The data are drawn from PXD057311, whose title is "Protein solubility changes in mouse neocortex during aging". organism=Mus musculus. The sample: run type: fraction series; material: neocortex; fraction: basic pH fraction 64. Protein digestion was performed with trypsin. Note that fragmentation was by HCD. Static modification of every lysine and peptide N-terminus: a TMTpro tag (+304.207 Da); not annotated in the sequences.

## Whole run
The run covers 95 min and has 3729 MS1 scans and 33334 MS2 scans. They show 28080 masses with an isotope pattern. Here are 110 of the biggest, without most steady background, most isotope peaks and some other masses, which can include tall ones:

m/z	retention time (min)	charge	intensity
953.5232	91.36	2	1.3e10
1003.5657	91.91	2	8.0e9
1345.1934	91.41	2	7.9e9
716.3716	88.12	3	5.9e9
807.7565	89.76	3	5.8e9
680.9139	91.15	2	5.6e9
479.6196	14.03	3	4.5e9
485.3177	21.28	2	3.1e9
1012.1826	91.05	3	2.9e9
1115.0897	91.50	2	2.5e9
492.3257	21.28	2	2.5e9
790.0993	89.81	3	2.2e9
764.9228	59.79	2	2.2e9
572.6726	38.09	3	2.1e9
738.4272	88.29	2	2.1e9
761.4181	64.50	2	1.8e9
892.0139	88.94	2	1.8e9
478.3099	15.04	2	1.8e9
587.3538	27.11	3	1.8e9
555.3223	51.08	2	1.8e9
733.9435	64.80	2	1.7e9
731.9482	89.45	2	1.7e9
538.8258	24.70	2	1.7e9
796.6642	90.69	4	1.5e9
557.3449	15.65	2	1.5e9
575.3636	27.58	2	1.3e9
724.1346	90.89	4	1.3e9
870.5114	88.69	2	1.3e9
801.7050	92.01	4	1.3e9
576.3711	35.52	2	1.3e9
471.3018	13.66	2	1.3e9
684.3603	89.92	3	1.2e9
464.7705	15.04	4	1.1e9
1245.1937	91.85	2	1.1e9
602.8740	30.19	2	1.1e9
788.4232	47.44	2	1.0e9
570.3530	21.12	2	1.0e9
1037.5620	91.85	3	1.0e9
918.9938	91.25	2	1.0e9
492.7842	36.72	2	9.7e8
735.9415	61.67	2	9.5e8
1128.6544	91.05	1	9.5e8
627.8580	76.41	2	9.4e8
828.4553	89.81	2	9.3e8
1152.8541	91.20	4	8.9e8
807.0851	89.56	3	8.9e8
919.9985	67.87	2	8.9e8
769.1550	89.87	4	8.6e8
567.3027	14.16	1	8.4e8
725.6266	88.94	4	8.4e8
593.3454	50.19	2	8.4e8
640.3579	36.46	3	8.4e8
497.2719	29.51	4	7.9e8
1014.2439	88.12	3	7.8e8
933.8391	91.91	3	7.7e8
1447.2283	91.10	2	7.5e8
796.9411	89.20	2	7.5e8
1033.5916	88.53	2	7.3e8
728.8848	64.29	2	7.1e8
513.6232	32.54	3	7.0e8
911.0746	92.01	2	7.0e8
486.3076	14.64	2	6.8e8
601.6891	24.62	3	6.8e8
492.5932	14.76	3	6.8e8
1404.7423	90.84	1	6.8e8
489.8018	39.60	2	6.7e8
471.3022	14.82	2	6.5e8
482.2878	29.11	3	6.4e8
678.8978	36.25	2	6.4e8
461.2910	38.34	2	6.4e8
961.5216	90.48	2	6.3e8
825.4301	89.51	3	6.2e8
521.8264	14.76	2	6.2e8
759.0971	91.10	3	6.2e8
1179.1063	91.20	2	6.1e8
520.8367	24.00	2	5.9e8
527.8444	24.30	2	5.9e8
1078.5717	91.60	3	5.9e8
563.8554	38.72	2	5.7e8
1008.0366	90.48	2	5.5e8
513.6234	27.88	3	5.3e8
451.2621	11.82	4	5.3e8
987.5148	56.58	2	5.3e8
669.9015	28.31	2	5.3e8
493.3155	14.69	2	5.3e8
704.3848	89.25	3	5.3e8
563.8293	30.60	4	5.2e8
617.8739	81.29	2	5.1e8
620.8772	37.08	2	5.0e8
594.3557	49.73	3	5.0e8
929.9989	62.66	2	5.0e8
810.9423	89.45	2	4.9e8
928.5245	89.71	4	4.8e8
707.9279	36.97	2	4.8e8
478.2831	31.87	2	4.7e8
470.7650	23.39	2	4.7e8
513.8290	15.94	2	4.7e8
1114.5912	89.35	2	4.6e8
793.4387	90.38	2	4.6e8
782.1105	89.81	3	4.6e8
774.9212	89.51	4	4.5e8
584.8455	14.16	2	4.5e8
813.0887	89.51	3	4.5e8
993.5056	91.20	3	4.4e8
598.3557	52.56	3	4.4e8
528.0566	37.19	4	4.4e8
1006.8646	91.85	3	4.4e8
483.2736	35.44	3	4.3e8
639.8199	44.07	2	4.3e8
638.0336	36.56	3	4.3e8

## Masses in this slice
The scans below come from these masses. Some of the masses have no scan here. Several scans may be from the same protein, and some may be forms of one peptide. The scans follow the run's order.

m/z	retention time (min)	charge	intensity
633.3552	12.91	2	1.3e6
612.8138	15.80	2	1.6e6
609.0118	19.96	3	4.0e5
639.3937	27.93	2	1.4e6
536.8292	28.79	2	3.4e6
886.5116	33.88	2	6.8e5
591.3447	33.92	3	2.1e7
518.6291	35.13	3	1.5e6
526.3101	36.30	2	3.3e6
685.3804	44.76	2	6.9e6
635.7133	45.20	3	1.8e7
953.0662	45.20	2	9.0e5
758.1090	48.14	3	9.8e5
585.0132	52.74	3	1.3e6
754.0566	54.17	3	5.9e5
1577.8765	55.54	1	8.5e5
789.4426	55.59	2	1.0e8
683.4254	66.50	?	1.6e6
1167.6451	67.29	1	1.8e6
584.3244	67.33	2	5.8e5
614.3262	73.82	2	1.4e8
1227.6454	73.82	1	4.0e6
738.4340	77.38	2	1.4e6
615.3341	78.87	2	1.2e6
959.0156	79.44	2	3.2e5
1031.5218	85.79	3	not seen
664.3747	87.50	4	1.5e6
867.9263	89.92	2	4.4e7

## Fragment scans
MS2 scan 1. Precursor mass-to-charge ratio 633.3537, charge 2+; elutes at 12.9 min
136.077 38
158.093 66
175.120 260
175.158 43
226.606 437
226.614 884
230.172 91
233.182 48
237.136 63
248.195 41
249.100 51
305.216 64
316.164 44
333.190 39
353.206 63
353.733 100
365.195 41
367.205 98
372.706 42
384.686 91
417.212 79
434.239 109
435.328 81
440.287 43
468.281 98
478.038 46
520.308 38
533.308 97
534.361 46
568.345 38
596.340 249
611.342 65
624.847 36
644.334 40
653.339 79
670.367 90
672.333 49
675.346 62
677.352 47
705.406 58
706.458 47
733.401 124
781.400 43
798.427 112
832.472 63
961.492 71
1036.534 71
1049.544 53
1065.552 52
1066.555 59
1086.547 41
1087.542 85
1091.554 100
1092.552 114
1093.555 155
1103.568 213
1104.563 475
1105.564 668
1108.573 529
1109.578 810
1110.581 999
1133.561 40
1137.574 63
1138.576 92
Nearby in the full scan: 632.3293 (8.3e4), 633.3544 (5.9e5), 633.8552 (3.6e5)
Best candidate: YQHVTGTR
Estimated confidence: secure
Could also be: none found
Source protein: Mitochondrial intermediate peptidase (Mipep, A6H611)
Peak identities: 136.077 is Y immonium | 158.093 is y1-NH3 | 175.120 is y1 | 305.216 is whole tag | 316.164 is y3-NH3 | 333.190 is y3 | 417.212 is y4-NH3 | 434.239 is y4 | 440.287 is a1 | 468.281 is b1 | 533.308 is y5 | 568.345 is a2 | 596.340 is b2 | 653.339 is y6-NH3 | 670.367 is y6 | 705.406 is a3 | 733.401 is b3 | 781.400 is y7-NH3 | 798.427 is y7 | 832.472 is b4

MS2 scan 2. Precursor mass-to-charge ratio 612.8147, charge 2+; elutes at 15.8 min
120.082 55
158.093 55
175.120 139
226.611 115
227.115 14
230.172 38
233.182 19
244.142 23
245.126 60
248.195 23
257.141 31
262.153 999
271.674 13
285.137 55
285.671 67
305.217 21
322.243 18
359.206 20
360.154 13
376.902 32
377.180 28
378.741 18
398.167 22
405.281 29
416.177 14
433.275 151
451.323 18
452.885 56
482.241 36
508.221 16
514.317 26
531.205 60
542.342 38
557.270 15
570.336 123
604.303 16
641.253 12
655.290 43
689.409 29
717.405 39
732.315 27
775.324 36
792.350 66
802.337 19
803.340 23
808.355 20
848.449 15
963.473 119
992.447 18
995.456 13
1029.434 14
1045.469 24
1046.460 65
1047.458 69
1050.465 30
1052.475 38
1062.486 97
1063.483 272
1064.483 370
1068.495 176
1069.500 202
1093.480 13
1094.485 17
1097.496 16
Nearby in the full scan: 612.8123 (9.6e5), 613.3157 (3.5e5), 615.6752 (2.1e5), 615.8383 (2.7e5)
Best candidate: QHFMDSR
Estimated confidence: secure
Could also be: none found
Source protein: Mitochondrial Rho GTPase 1 (Rhot1, Q8BG51)
Peak identities: 120.082 is F immonium | 158.093 is y1-NH3 | 175.120 is y1 | 244.142 is y2-H2O | 245.126 is y2-NH3 | 257.141 is internal-HF-CO | 262.153 is y2 | 285.137 is internal-HF | 305.217 is whole tag | 360.154 is y3-NH3 | 377.180 is y3 | 405.281 is a1 | 416.177 is internal-HFM | 433.275 is b1 | 482.241 is b5^2+ | 508.221 is y4 | 531.205 is internal-HFMD | 542.342 is a2 | 570.336 is b2 | 604.303 is precursor-NH3^2+ | 655.290 is y5 | 689.409 is a3 | 717.405 is b3 | 775.324 is y6-NH3 | 792.350 is y6 | 848.449 is b4 | 963.473 is b5

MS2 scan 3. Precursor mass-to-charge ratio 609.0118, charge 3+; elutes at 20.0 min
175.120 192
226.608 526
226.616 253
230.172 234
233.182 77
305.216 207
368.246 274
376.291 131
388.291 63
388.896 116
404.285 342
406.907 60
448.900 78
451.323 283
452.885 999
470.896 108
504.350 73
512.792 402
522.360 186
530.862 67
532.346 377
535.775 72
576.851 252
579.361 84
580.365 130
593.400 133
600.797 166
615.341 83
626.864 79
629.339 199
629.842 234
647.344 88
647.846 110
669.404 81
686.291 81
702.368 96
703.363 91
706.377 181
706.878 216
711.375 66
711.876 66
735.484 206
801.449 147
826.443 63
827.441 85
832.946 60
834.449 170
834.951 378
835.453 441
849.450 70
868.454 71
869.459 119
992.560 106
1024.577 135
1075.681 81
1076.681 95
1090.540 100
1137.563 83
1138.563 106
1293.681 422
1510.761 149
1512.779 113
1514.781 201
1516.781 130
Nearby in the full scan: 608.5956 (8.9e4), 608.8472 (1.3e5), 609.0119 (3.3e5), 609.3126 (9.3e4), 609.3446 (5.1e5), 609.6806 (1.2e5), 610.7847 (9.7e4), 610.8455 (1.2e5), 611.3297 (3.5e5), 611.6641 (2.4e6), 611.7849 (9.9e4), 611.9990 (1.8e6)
Best candidate: VQPGDSSDGKAR
Estimated confidence: probable
Could also be: none found
Source protein: Biorientation of chromosomes in cell division protein 1-like 1 (Bod1l, E9Q6J5)
Peak identities: 175.120 is y1 | 305.216 is whole tag | 368.246 is y4^2+ | 376.291 is a1 | 404.285 is b1 | 504.350 is a2 | 512.792 is y7^2+ | 532.346 is b2 | 647.344 is y10^2+ | 647.846 is y10^2+ M+1 | 702.368 is y11-H2O^2+ | 711.375 is y11^2+ | 711.876 is y11^2+ M+1 | 735.484 is y4 | 801.449 is b5 | 1024.577 is y7 | 1090.540 is b8 | 1293.681 is y10

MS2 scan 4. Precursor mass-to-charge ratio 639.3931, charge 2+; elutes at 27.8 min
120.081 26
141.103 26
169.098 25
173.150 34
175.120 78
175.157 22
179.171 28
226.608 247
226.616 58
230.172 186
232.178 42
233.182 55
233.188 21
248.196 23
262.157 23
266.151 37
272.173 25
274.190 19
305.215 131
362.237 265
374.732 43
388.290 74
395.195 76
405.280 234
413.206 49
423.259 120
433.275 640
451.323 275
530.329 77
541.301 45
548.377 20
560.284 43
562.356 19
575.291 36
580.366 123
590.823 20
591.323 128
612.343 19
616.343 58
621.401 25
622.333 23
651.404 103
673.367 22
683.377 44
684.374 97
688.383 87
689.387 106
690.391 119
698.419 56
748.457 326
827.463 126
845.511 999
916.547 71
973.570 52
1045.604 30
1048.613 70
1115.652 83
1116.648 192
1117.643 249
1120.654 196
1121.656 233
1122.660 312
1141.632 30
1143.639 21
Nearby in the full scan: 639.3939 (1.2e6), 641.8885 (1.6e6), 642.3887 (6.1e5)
Best candidate: GAPPAEK
Estimated confidence: secure
Could also be: none found
Source protein: Guanine nucleotide-exchange factor SEC12 (Preb, Q9WUQ2)
Peak identities: 141.103 is internal-AP-CO | 169.098 is internal-AP | 266.151 is internal-APP | 305.215 is whole tag | 362.237 is b1 | 374.732 is y4^2+ | 395.195 is internal-PPAE | 405.280 is a2 | 423.259 is y5^2+ | 433.275 is b2 | 451.323 is y1 | 530.329 is b3 | 562.356 is y2-H2O | 580.366 is y2 | 651.404 is y3 | 698.419 is b5 | 748.457 is y4 | 827.463 is b6 | 845.511 is y5 | 916.547 is y6

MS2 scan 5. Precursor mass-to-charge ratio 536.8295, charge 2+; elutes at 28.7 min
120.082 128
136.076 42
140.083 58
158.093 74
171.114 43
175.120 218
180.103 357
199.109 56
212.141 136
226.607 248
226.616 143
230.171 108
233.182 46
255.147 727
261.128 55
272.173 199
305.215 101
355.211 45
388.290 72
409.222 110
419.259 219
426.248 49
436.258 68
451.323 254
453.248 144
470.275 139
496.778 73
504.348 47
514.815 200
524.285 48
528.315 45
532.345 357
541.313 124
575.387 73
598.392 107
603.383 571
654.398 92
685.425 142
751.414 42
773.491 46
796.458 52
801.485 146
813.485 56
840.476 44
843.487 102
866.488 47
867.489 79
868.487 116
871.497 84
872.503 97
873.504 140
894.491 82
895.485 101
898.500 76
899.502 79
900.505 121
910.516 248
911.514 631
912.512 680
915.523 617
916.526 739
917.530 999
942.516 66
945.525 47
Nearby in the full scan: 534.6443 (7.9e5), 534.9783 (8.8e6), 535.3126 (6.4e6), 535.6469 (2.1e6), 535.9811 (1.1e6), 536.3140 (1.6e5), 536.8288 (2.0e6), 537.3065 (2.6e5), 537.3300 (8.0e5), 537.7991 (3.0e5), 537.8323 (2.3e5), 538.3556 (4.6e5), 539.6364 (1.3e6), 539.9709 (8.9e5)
Best candidate: NLAPTPR
Estimated confidence: secure
Could also be: none found
Source protein: Interferon regulatory factor 2-binding protein 1 (Irf2bp1, Q8R3Y8)
Peak identities: 158.093 is y1-NH3 | 175.120 is y1 | 255.147 is y2-NH3 | 272.173 is y2 | 305.215 is whole tag | 355.211 is y3-H2O | 419.259 is b1 | 453.248 is y4-NH3 | 470.275 is y4 | 504.348 is a2 | 524.285 is y5-NH3 | 528.315 is precursor-NH3^2+ | 532.345 is b2 | 541.313 is y5 | 575.387 is a3 | 603.383 is b3 | 654.398 is y6 | 773.491 is a5 | 801.485 is b5

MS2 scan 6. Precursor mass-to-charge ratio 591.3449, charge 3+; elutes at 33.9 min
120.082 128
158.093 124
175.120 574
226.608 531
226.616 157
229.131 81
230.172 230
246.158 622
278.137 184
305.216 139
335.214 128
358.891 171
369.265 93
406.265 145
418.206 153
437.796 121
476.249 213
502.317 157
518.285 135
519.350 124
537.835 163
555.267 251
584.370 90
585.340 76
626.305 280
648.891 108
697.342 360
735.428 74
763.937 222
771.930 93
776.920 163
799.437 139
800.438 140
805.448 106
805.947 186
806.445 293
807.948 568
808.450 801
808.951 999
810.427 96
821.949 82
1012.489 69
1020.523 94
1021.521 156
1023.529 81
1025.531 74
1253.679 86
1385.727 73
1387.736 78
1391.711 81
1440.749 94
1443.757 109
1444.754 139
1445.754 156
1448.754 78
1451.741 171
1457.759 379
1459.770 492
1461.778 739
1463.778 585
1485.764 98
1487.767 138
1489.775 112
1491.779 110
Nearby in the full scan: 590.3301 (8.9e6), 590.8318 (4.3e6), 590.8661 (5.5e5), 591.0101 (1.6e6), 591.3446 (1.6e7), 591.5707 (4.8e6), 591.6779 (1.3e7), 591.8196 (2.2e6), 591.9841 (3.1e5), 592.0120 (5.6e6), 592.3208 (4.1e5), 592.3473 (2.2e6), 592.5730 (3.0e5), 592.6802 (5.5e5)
Best candidate: TLSEKETEAR
Estimated confidence: secure
Could also be: none found
Source protein: Nucleoprotein TPR (Tpr, F6ZDS4)
Peak identities: 158.093 is y1-NH3 | 175.120 is y1 | 229.131 is y2-NH3 | 246.158 is y2 | 305.216 is whole tag | 406.265 is b1 | 476.249 is y4 | 519.350 is b2 | 584.370 is b5^2+ | 585.340 is precursor-H2O^3+ | 648.891 is b6^2+ | 735.428 is b4 | 763.937 is b8^2+ | 1253.679 is y8

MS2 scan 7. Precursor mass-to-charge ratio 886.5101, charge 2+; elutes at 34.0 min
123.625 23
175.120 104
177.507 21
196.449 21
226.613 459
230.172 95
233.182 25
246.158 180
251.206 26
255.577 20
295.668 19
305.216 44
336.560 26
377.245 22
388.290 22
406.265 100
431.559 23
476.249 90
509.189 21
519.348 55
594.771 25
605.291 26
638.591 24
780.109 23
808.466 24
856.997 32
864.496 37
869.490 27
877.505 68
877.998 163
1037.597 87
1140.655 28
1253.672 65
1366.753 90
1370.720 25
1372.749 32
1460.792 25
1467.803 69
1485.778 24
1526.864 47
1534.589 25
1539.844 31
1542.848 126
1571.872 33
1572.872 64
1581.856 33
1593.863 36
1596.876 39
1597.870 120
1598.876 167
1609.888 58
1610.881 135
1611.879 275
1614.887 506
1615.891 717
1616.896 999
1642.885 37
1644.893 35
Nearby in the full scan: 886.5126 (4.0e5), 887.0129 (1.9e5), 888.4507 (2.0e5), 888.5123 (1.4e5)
The same neutral mass as scan 6, at another charge and at about the same time. Recurring here: scan 6's b1, b2, y1, y2, y4 and y8.
Best candidate: TLSEKETEAR
Estimated confidence: secure
Could also be: none found
Source protein: Nucleoprotein TPR (Tpr, F6ZDS4)
Peak identities: 175.120 is y1 | 246.158 is y2 | 305.216 is whole tag | 406.265 is b1 | 476.249 is y4 | 519.348 is b2 | 605.291 is y5 | 877.505 is precursor-H2O^2+ | 877.998 is precursor-NH3^2+ | 1037.597 is y6 | 1253.672 is y8 | 1366.753 is y9 | 1526.864 is b8

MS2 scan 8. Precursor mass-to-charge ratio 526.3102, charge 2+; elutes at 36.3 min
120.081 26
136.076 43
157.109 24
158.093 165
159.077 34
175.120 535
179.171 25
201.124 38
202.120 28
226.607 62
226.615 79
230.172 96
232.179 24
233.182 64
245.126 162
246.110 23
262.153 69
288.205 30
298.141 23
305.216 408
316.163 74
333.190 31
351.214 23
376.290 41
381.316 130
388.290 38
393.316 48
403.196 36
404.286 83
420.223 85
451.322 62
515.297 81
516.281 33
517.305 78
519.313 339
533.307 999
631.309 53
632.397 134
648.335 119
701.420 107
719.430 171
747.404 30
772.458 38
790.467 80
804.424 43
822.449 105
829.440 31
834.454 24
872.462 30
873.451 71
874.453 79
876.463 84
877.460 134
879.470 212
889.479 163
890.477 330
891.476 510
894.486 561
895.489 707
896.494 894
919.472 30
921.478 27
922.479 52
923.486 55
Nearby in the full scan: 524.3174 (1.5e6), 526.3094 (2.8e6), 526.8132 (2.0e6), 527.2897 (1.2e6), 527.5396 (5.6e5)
Best candidate: VDLSASR
Estimated confidence: secure
Could also be: none found
Source protein: Lysosomal-trafficking regulator (Lyst, P97412)
Peak identities: 157.109 is y1-H2O | 158.093 is y1-NH3 | 175.120 is y1 | 245.126 is y2-NH3 | 246.110 is internal-SAS | 262.153 is y2 | 305.216 is whole tag | 316.163 is y3-NH3 | 333.190 is y3 | 376.290 is a1 | 403.196 is y4-NH3 | 404.286 is b1 | 420.223 is y4 | 515.297 is y5-H2O | 516.281 is y5-NH3 | 517.305 is precursor-H2O^2+ | 519.313 is b2 | 533.307 is y5 | 631.309 is y6-NH3 | 632.397 is b3 | 648.335 is y6 | 701.420 is b4-H2O | 719.430 is b4 | 772.458 is b5-H2O | 790.467 is b5

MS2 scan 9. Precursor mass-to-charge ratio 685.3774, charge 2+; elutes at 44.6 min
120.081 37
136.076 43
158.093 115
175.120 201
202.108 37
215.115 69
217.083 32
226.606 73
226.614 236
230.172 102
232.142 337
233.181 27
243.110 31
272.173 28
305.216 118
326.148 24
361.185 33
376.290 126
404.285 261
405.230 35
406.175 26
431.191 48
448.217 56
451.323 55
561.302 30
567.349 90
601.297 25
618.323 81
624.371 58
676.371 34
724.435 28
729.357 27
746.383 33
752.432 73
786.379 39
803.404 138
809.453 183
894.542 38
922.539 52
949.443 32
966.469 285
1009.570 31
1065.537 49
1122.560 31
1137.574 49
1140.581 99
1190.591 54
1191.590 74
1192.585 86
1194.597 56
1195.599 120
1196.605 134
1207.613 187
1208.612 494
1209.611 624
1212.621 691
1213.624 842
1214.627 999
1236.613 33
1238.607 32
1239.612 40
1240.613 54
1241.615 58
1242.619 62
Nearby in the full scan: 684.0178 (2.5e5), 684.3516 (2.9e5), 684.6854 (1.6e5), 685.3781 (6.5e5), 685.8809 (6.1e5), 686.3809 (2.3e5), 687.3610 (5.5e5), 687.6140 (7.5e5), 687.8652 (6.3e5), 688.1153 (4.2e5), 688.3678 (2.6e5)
Best candidate: VYGQGLSEGR
Estimated confidence: secure
Could also be: none found
Source protein: Filamin-B (Flnb, Q80X90)
Peak identities: 136.076 is Y immonium | 158.093 is y1-NH3 | 175.120 is y1 | 215.115 is y2-NH3 | 232.142 is y2 | 243.110 is internal-GQG | 305.216 is whole tag | 361.185 is y3 | 376.290 is a1 | 404.285 is b1 | 406.175 is internal-YGQG | 431.191 is y4-NH3 | 448.217 is y4 | 561.302 is y5 | 567.349 is b2 | 601.297 is y6-NH3 | 618.323 is y6 | 624.371 is b3 | 676.371 is precursor-H2O^2+ | 724.435 is a4 | 729.357 is y7-NH3 | 746.383 is y7 | 752.432 is b4 | 786.379 is y8-NH3 | 803.404 is y8 | 809.453 is b5 | 894.542 is a6 | 922.539 is b6 | 949.443 is y9-NH3 | 966.469 is y9 | 1009.570 is b7

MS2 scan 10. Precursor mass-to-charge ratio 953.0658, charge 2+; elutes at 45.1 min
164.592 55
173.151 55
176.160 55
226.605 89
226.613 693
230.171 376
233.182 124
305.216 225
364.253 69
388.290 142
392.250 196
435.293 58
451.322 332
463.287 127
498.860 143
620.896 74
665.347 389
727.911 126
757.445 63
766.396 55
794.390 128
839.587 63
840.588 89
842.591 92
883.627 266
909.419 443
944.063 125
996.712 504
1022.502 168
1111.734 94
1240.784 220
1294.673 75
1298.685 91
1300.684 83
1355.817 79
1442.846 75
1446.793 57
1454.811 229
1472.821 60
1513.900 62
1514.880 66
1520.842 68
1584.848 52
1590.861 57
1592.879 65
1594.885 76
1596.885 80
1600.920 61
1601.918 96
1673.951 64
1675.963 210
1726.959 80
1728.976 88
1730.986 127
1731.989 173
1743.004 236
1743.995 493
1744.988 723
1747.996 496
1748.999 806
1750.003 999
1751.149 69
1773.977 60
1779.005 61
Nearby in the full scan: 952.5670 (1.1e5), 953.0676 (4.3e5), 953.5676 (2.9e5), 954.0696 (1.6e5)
Best candidate: SASDEDLKK
Estimated confidence: secure
Could also be: none found
Source protein: DnaJ homolog subfamily B member 12 (Dnajb12, Q9QYI4)
Peak identities: 305.216 is whole tag | 364.253 is a1 | 392.250 is b1 | 435.293 is a2 | 451.322 is y1 | 463.287 is b2 | 620.896 is y5^2+ | 665.347 is b4 | 727.911 is b8^2+ | 757.445 is y8^2+ | 766.396 is a5 | 794.390 is b5 | 883.627 is y2 | 909.419 is b6 | 944.063 is precursor-H2O^2+ | 996.712 is y3 | 1022.502 is b7 | 1111.734 is y4 | 1240.784 is y5 | 1355.817 is y6 | 1442.846 is y7 | 1454.811 is b8

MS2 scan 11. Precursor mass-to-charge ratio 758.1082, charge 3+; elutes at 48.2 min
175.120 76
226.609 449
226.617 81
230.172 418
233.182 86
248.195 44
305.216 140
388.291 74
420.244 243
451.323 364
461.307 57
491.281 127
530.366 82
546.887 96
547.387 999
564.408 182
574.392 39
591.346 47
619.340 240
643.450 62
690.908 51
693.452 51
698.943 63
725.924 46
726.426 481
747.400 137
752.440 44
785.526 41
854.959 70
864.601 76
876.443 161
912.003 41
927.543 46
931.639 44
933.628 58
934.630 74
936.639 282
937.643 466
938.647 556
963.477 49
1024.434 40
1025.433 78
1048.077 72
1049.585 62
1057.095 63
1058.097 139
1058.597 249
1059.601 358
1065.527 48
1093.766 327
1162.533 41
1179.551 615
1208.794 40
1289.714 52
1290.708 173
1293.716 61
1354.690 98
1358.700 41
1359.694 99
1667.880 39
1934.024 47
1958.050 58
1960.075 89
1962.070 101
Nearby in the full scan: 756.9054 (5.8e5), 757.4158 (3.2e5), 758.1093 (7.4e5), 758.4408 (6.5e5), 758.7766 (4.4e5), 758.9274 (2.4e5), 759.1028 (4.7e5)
Best candidate: DAQQESTDPKIK
Estimated confidence: secure
Could also be: none found
Source protein: Biorientation of chromosomes in cell division protein 1-like 1 (Bod1l, E9Q6J5)
Peak identities: 305.216 is whole tag | 420.244 is b1 | 451.323 is y1 | 491.281 is b2 | 547.387 is y4^2+ | 564.408 is y2 | 591.346 is a3 | 619.340 is b3 | 643.450 is internal-PKI | 698.943 is y7^2+ | 747.400 is b4 | 752.440 is precursor-NH3^3+ | 854.959 is b10^2+ | 876.443 is b5 | 963.477 is b6 | 1093.766 is y4 | 1162.533 is b8-NH3 | 1179.551 is b8 | 1208.794 is y5

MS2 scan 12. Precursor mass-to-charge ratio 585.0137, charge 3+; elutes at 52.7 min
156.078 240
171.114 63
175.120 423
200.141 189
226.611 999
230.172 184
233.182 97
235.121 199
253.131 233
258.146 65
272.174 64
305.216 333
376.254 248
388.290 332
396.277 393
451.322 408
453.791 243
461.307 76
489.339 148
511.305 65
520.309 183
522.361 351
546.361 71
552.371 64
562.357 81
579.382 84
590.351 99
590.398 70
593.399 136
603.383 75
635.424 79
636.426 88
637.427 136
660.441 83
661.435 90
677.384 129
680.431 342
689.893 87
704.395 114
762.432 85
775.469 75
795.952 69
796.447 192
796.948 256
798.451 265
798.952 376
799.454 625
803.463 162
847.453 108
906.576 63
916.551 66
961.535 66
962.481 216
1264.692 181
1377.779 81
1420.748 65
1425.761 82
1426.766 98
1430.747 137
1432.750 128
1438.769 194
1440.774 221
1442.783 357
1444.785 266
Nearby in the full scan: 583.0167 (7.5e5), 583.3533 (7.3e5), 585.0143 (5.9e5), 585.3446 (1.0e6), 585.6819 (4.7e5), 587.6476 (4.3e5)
Best candidate: ALGGEDDLAKR
Estimated confidence: secure
Could also be: none found
Source protein: Myotubularin-related protein 12 (Mtmr12, Q80TA6)
Peak identities: 175.120 is y1 | 305.216 is whole tag | 376.254 is b1 | 396.277 is y4^2+ | 453.791 is y5^2+ | 489.339 is b2 | 511.305 is y6^2+ | 546.361 is b3 | 590.398 is y2-NH3 | 603.383 is b4 | 661.435 is y3-NH3 | 847.453 is b6 | 906.576 is y5 | 962.481 is b7 | 1264.692 is y9 | 1377.779 is y10

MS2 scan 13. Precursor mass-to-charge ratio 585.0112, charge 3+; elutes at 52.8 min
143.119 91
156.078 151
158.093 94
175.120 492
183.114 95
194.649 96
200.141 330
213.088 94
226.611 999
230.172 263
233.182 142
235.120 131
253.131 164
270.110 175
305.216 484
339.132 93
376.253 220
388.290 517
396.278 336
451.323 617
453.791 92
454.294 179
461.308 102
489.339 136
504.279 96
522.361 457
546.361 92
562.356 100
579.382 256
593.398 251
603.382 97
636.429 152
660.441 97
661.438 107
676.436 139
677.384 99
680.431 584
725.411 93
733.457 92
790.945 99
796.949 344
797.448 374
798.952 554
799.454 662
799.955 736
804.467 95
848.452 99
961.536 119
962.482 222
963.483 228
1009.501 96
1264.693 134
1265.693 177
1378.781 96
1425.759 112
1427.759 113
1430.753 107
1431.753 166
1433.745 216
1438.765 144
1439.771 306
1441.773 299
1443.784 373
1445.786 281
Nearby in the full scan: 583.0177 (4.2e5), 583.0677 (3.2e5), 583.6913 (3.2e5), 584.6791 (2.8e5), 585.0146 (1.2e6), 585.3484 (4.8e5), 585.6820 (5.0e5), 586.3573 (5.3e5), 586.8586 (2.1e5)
Same precursor as scan 12 and at about the same time. The peaks in common include that scan's b2, b3, b4, b7, y1, y4^2+, y5^2+ and y9.
Best candidate: ALGGEDDLAKR
Estimated confidence: probable
Could also be: none found
Source protein: Myotubularin-related protein 12 (Mtmr12, Q80TA6)
Peak identities: 158.093 is y1-NH3 | 175.120 is y1 | 305.216 is whole tag | 376.253 is b1 | 396.278 is y4^2+ | 453.791 is y5^2+ | 489.339 is b2 | 546.361 is b3 | 603.382 is b4 | 661.438 is y3-NH3 | 962.482 is b7 | 963.483 is b7 M+1 | 1264.693 is y9 | 1265.693 is y9 M+1

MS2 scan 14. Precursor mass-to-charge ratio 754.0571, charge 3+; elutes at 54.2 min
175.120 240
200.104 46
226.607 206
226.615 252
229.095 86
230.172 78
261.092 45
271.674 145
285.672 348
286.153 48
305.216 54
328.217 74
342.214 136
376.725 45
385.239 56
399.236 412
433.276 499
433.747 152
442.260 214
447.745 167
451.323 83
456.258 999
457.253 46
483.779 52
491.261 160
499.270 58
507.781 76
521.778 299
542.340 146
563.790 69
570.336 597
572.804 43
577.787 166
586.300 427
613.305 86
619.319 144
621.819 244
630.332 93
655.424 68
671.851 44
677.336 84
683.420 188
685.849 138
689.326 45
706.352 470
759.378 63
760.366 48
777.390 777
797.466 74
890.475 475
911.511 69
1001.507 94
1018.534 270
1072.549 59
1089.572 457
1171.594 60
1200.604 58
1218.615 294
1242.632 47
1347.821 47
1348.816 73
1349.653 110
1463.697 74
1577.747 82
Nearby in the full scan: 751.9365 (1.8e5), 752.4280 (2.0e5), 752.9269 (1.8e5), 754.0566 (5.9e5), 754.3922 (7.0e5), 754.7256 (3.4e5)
Best candidate: QHLNNMEAQLASQSTQR
Estimated confidence: secure
Could also be: none found
Source protein: Nucleoprotein TPR (Tpr, F6ZDS4)
Peak identities: 175.120 is y1 | 200.104 is internal-AQ | 229.095 is internal-NN | 261.092 is internal-ME | 285.672 is b2^2+ | 286.153 is y2-NH3 | 305.216 is whole tag | 342.214 is b3^2+ | 399.236 is b4^2+ | 433.276 is b1 | 447.745 is b5-NH3^2+ | 456.258 is b5^2+ | 491.261 is y4 | 521.778 is b6^2+ | 542.340 is a2 | 570.336 is b2 | 577.787 is b7-NH3^2+ | 586.300 is b7^2+ | 613.305 is b8-NH3^2+ | 619.319 is y5 | 621.819 is b8^2+ | 655.424 is a3 | 677.336 is b9-NH3^2+ | 683.420 is b3 | 685.849 is b9^2+ | 689.326 is y6-NH3 | 706.352 is y6 | 759.378 is y7-H2O | 760.366 is y7-NH3 | 777.390 is y7 | 797.466 is b4 | 890.475 is y8 | 911.511 is b5 | 1001.507 is y9-NH3 | 1018.534 is y9 | 1072.549 is y10-NH3 | 1089.572 is y10 | 1171.594 is b7 | 1200.604 is y11-H2O | 1218.615 is y11 | 1242.632 is b8 | 1349.653 is y12 | 1463.697 is y13 | 1577.747 is y14

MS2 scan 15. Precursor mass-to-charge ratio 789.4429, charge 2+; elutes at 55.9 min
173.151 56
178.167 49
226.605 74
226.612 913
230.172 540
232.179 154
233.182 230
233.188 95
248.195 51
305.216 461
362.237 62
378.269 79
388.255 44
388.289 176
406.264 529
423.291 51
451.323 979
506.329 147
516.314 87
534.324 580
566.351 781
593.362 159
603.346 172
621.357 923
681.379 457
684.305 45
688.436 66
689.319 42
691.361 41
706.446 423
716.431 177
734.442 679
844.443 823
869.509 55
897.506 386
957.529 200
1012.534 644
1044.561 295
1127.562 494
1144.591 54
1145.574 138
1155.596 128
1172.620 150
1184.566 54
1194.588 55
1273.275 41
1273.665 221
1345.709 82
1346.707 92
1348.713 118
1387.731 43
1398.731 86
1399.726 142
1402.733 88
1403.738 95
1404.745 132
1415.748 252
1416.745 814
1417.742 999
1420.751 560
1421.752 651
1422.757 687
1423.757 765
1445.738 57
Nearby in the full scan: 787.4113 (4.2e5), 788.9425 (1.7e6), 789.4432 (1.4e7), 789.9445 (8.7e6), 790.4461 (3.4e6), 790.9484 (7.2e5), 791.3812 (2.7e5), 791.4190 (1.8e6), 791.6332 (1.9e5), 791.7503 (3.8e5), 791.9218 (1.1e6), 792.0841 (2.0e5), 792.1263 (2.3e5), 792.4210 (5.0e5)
Best candidate: TQSIYDDK
Estimated confidence: secure
Could also be: none found
Source protein: Excitatory amino acid transporter 2 (Slc1a2, P43006)
Peak identities: 305.216 is whole tag | 378.269 is a1 | 406.264 is b1 | 451.323 is y1 | 506.329 is a2 | 516.314 is b2-H2O | 534.324 is b2 | 566.351 is y2 | 593.362 is a3 | 603.346 is b3-H2O | 621.357 is b3 | 681.379 is y3 | 706.446 is a4 | 716.431 is b4-H2O | 734.442 is b4 | 844.443 is y4 | 869.509 is a5 | 897.506 is b5 | 957.529 is y5 | 1012.534 is b6 | 1044.561 is y6 | 1127.562 is b7 | 1155.596 is y7-NH3 | 1172.620 is y7

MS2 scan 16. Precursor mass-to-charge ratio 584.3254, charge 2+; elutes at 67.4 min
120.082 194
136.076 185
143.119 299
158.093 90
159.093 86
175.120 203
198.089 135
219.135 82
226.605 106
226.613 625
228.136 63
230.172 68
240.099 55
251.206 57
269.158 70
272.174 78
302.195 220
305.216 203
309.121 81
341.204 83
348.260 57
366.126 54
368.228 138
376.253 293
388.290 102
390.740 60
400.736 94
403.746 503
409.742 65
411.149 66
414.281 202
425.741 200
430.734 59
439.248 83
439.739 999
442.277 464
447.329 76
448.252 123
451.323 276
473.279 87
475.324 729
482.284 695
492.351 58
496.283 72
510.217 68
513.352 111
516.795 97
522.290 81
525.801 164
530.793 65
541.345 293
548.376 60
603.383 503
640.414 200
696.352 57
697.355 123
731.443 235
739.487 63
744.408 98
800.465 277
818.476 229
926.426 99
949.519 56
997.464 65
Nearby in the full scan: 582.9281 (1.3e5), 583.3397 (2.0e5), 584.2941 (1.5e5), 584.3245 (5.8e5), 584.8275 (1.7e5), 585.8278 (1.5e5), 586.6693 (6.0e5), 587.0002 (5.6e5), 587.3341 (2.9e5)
Best candidate: AVQQSMLS
Estimated confidence: secure
Could also be: none found
Source protein: Tax1-binding protein 3 (Tax1bp3, Q9DBG9)
Peak identities: 219.135 is y2 | 305.216 is whole tag | 348.260 is a1 | 376.253 is b1 | 447.329 is a2 | 475.324 is b2 | 603.383 is b3 | 731.443 is b4 | 800.465 is b5-H2O | 818.476 is b5 | 949.519 is b6

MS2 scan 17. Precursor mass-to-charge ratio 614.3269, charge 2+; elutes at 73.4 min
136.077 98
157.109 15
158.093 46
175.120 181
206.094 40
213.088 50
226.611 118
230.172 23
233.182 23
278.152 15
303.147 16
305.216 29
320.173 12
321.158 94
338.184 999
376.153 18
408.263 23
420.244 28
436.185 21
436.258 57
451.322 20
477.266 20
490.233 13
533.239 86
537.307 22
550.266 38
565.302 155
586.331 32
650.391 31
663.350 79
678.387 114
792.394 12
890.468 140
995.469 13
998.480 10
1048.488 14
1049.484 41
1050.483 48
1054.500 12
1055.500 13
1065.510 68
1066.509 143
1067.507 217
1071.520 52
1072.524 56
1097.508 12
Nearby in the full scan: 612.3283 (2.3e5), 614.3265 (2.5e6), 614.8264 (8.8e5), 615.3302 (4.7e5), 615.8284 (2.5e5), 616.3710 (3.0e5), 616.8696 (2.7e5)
Best candidate: MELPDYR
Estimated confidence: secure
Could also be: none found
Source protein: NADH dehydrogenase [ubiquinone] 1 beta subcomplex subunit 3 (Ndufb3, Q9CQZ6)
Peak identities: 136.077 is Y immonium | 157.109 is y1-H2O | 158.093 is y1-NH3 | 175.120 is y1 | 213.088 is internal-PD | 305.216 is whole tag | 320.173 is y2-H2O | 321.158 is y2-NH3 | 338.184 is y2 | 376.153 is internal-PDY | 408.263 is a1 | 436.185 is y3-NH3 | 436.258 is b1 | 533.239 is y4-NH3 | 537.307 is a2 | 550.266 is y4 | 565.302 is b2 | 650.391 is a3 | 663.350 is y5 | 678.387 is b3 | 792.394 is y6 | 890.468 is b5

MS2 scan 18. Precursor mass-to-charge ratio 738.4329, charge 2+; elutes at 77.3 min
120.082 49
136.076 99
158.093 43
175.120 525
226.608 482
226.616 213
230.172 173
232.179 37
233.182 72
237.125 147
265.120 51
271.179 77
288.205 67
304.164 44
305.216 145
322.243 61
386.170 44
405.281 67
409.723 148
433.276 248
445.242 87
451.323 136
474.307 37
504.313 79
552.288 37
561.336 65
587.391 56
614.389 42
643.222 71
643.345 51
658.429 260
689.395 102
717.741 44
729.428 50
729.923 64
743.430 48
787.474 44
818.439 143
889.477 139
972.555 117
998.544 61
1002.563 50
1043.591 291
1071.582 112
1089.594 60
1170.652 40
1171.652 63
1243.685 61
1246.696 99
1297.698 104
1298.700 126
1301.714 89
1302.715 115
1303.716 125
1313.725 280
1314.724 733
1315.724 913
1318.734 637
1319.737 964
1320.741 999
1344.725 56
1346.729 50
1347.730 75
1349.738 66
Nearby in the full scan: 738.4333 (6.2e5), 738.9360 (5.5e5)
Best candidate: QAGQEALSVLR
Estimated confidence: secure
Could also be: none found
Source protein: Methyltransferase HEMK2 (Hemk2, Q6SKR2)
Peak identities: 158.093 is y1-NH3 | 175.120 is y1 | 271.179 is y2-NH3 | 288.205 is y2 | 305.216 is whole tag | 386.170 is internal-AGQE | 405.281 is a1 | 433.276 is b1 | 474.307 is y4 | 504.313 is b2 | 561.336 is b3 | 587.391 is y5 | 658.429 is y6 | 689.395 is b4 | 729.428 is precursor-H2O^2+ | 729.923 is precursor-NH3^2+ | 787.474 is y7 | 818.439 is b5 | 889.477 is b6 | 972.555 is y9 | 1002.563 is b7 | 1043.591 is y10 | 1071.582 is b8-H2O | 1089.594 is b8 | 1170.652 is b9-H2O

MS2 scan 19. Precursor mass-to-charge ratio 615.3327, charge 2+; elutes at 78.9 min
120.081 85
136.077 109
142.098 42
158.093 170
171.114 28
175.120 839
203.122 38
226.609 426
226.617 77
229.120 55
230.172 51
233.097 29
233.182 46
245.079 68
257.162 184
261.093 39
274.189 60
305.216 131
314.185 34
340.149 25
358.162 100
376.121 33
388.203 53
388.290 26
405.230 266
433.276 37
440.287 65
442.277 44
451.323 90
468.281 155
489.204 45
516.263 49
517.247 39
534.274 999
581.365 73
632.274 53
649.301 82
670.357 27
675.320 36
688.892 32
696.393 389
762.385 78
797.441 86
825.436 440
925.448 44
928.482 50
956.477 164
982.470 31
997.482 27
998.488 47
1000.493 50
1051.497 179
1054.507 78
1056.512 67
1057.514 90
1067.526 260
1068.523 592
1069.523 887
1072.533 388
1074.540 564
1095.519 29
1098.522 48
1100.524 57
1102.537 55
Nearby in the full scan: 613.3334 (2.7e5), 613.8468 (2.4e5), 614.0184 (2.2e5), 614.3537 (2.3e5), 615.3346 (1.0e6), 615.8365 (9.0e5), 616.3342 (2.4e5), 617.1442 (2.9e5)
Best candidate: YLDEMVR
Estimated confidence: secure
Could also be: none found
Source protein: Trimethylguanosine synthase (Tgs1, Q923W1)
Peak identities: 136.077 is Y immonium | 158.093 is y1-NH3 | 175.120 is y1 | 229.120 is internal-LD | 233.097 is internal-EM-CO | 245.079 is internal-DE | 257.162 is y2-NH3 | 261.093 is internal-EM | 274.189 is y2 | 305.216 is whole tag | 340.149 is internal-LDE-H2O | 358.162 is internal-LDE | 376.121 is internal-DEM | 388.203 is y3-NH3 | 405.230 is y3 | 440.287 is a1 | 468.281 is b1 | 489.204 is internal-LDEM | 516.263 is y4-H2O | 517.247 is y4-NH3 | 534.274 is y4 | 581.365 is b2 | 632.274 is y5-NH3 | 649.301 is y5 | 696.393 is b3 | 762.385 is y6 | 797.441 is a4 | 825.436 is b4 | 928.482 is a5 | 956.477 is b5

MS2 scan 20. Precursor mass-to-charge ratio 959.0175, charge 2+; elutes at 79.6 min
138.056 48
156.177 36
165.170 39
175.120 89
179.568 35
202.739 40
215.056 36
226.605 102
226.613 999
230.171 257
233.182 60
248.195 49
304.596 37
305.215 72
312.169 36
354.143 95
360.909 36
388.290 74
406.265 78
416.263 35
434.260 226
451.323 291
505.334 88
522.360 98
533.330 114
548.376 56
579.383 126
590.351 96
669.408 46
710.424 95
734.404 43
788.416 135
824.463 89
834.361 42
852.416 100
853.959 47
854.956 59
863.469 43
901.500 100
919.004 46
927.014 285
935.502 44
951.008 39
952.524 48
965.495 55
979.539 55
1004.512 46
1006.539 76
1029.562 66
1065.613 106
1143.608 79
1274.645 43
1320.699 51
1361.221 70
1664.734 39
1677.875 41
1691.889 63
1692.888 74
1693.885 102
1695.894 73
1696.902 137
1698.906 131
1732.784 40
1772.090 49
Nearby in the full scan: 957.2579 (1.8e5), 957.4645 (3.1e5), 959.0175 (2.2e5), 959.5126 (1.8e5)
Best candidate: EVGM[Oxidation]DLQNMGAK
Estimated confidence: secure
Could also be: none found
Source protein: Hydroxyacid-oxoacid transhydrogenase, mitochondrial (Adhfe1, Q8R0N6)
Peak identities: 305.215 is whole tag | 406.265 is a1 | 434.260 is b1 | 451.323 is y1 | 505.334 is a2 | 522.360 is y2 | 533.330 is b2 | 579.383 is y3 | 590.351 is b3 | 710.424 is y4 | 788.416 is b5-CH4SO | 824.463 is y5 | 852.416 is b5 | 901.500 is b6-CH4SO | 927.014 is precursor-CH4SO^2+ | 935.502 is y6-NH3 | 952.524 is y6 | 965.495 is b6 | 1029.562 is b7-CH4SO | 1065.613 is y7 | 1143.608 is b8-CH4SO | 1274.645 is b9-CH4SO | 1320.699 is y10-CH4SO

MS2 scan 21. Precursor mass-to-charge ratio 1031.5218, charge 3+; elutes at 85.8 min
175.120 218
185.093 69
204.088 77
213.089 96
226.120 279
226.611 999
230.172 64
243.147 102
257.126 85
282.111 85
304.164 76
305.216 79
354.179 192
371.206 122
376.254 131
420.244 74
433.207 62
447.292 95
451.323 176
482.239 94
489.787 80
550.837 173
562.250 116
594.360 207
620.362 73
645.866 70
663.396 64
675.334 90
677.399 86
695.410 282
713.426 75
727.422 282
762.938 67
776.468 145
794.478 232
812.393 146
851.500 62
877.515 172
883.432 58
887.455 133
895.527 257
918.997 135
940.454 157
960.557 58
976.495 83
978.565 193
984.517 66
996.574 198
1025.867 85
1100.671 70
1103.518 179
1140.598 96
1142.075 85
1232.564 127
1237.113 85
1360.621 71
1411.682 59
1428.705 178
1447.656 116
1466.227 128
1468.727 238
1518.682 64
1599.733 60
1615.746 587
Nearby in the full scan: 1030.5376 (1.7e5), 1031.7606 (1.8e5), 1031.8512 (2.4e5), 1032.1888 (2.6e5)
Best candidate: AAFTVTTPQQQPASQEYGAHLEEER
Estimated confidence: secure
Could also be: none found
Source protein: Protein cordon-bleu (Cobl, Q5NBX1)
Peak identities: 175.120 is y1 | 226.120 is internal-PQ | 257.126 is internal-QQ | 304.164 is y2 | 305.216 is whole tag | 354.179 is internal-PQQ | 376.254 is b1 | 433.207 is y3 | 447.292 is b2 | 482.239 is internal-PQQQ | 562.250 is y4 | 594.360 is b3 | 675.334 is y5 | 677.399 is b4-H2O | 695.410 is b4 | 776.468 is b5-H2O | 794.478 is b5 | 812.393 is y6 | 877.515 is b6-H2O | 883.432 is y7 | 895.527 is b6 | 940.454 is y8 | 978.565 is b7-H2O | 996.574 is b7 | 1103.518 is y9 | 1232.564 is y10 | 1360.621 is y11 | 1447.656 is y12 | 1518.682 is y13 | 1615.746 is y14

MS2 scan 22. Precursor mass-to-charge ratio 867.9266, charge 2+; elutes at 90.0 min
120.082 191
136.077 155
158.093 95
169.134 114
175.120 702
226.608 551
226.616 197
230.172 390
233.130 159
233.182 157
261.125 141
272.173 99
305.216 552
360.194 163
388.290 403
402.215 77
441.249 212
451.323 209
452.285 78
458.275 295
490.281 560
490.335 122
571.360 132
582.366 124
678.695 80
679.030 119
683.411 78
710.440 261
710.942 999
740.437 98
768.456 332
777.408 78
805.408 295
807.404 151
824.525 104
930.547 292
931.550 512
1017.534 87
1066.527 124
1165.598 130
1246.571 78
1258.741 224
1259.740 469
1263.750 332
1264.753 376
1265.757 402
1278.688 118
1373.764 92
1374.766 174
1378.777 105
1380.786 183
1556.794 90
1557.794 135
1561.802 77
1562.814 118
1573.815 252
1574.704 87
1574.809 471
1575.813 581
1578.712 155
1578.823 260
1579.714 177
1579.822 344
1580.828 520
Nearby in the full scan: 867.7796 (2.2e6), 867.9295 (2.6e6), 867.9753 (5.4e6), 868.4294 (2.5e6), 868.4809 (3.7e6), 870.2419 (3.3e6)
Best candidate: FMTEDTTDAPFR
Estimated confidence: favoured
Could also be: none found
Source protein: Leukocyte elastase inhibitor A (Serpinb1a, Q9D154), if the peptide is right
Peak identities: 120.082 is F immonium | 158.093 is y1-NH3 | 175.120 is y1 | 305.216 is whole tag | 402.215 is y3-NH3 | 452.285 is b1 | 490.281 is y4 | 807.404 is y7

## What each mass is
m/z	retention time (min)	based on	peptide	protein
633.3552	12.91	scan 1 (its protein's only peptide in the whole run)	YQHVTGTR	Mipep (rests on one peptide)
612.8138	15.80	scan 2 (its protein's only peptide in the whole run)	QHFMDSR	Rhot1 (rests on one peptide)
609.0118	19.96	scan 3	VQPGDSSDGKAR	Bod1l
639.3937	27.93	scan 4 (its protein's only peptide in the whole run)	GAPPAEK	Preb (rests on one peptide)
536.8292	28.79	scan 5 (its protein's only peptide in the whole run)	NLAPTPR	Irf2bp1 (rests on one peptide)
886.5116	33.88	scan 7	TLSEKETEAR	Tpr
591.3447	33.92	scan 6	TLSEKETEAR	Tpr
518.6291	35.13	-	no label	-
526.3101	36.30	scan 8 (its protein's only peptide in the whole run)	VDLSASR	Lyst (rests on one peptide)
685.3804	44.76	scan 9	VYGQGLSEGR	Flnb
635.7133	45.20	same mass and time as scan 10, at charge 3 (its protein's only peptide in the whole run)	SASDEDLKK	Dnajb12 (rests on one peptide)
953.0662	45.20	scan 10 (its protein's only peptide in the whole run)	SASDEDLKK	Dnajb12 (rests on one peptide)
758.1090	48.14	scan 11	DAQQESTDPKIK	Bod1l
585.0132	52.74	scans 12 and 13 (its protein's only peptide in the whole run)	ALGGEDDLAKR	Mtmr12 (rests on one peptide)
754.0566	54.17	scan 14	QHLNNMEAQLASQSTQR	Tpr
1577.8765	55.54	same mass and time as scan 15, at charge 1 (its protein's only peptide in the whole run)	TQSIYDDK	Slc1a2 (rests on one peptide)
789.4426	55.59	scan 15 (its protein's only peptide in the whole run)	TQSIYDDK	Slc1a2 (rests on one peptide)
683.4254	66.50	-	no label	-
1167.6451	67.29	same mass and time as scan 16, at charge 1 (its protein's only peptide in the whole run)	AVQQSMLS	Tax1bp3 (rests on one peptide)
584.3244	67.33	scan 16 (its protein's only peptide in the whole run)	AVQQSMLS	Tax1bp3 (rests on one peptide)
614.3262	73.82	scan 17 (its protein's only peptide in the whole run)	MELPDYR	Ndufb3 (rests on one peptide)
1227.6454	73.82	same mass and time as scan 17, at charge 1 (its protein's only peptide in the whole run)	MELPDYR	Ndufb3 (rests on one peptide)
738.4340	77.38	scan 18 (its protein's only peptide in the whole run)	QAGQEALSVLR	Hemk2 (rests on one peptide)
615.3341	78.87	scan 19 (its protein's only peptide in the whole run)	YLDEMVR	Tgs1 (rests on one peptide)
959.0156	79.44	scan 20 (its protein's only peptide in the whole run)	EVGM[Oxidation]DLQNMGAK	Adhfe1 (rests on one peptide)
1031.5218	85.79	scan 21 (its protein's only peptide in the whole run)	AAFTVTTPQQQPASQEYGAHLEEER	Cobl (rests on one peptide)
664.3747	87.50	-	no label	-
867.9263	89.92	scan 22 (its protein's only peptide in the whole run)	FMTEDTTDAPFR (uncertain)	Serpinb1a, if the peptide is right (rests on one peptide)

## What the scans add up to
- Scans 3 and 11: 2 peptides of Biorientation of chromosomes in cell division protein 1-like 1 (Bod1l, E9Q6J5). These scans cover residues 304-315 and 451-462 of its 3032 residues.
- Scans 6, 7 and 14: 2 peptides of Nucleoprotein TPR (Tpr, F6ZDS4). These scans cover residues 980-996 and 1577-1586 of its 2431 residues.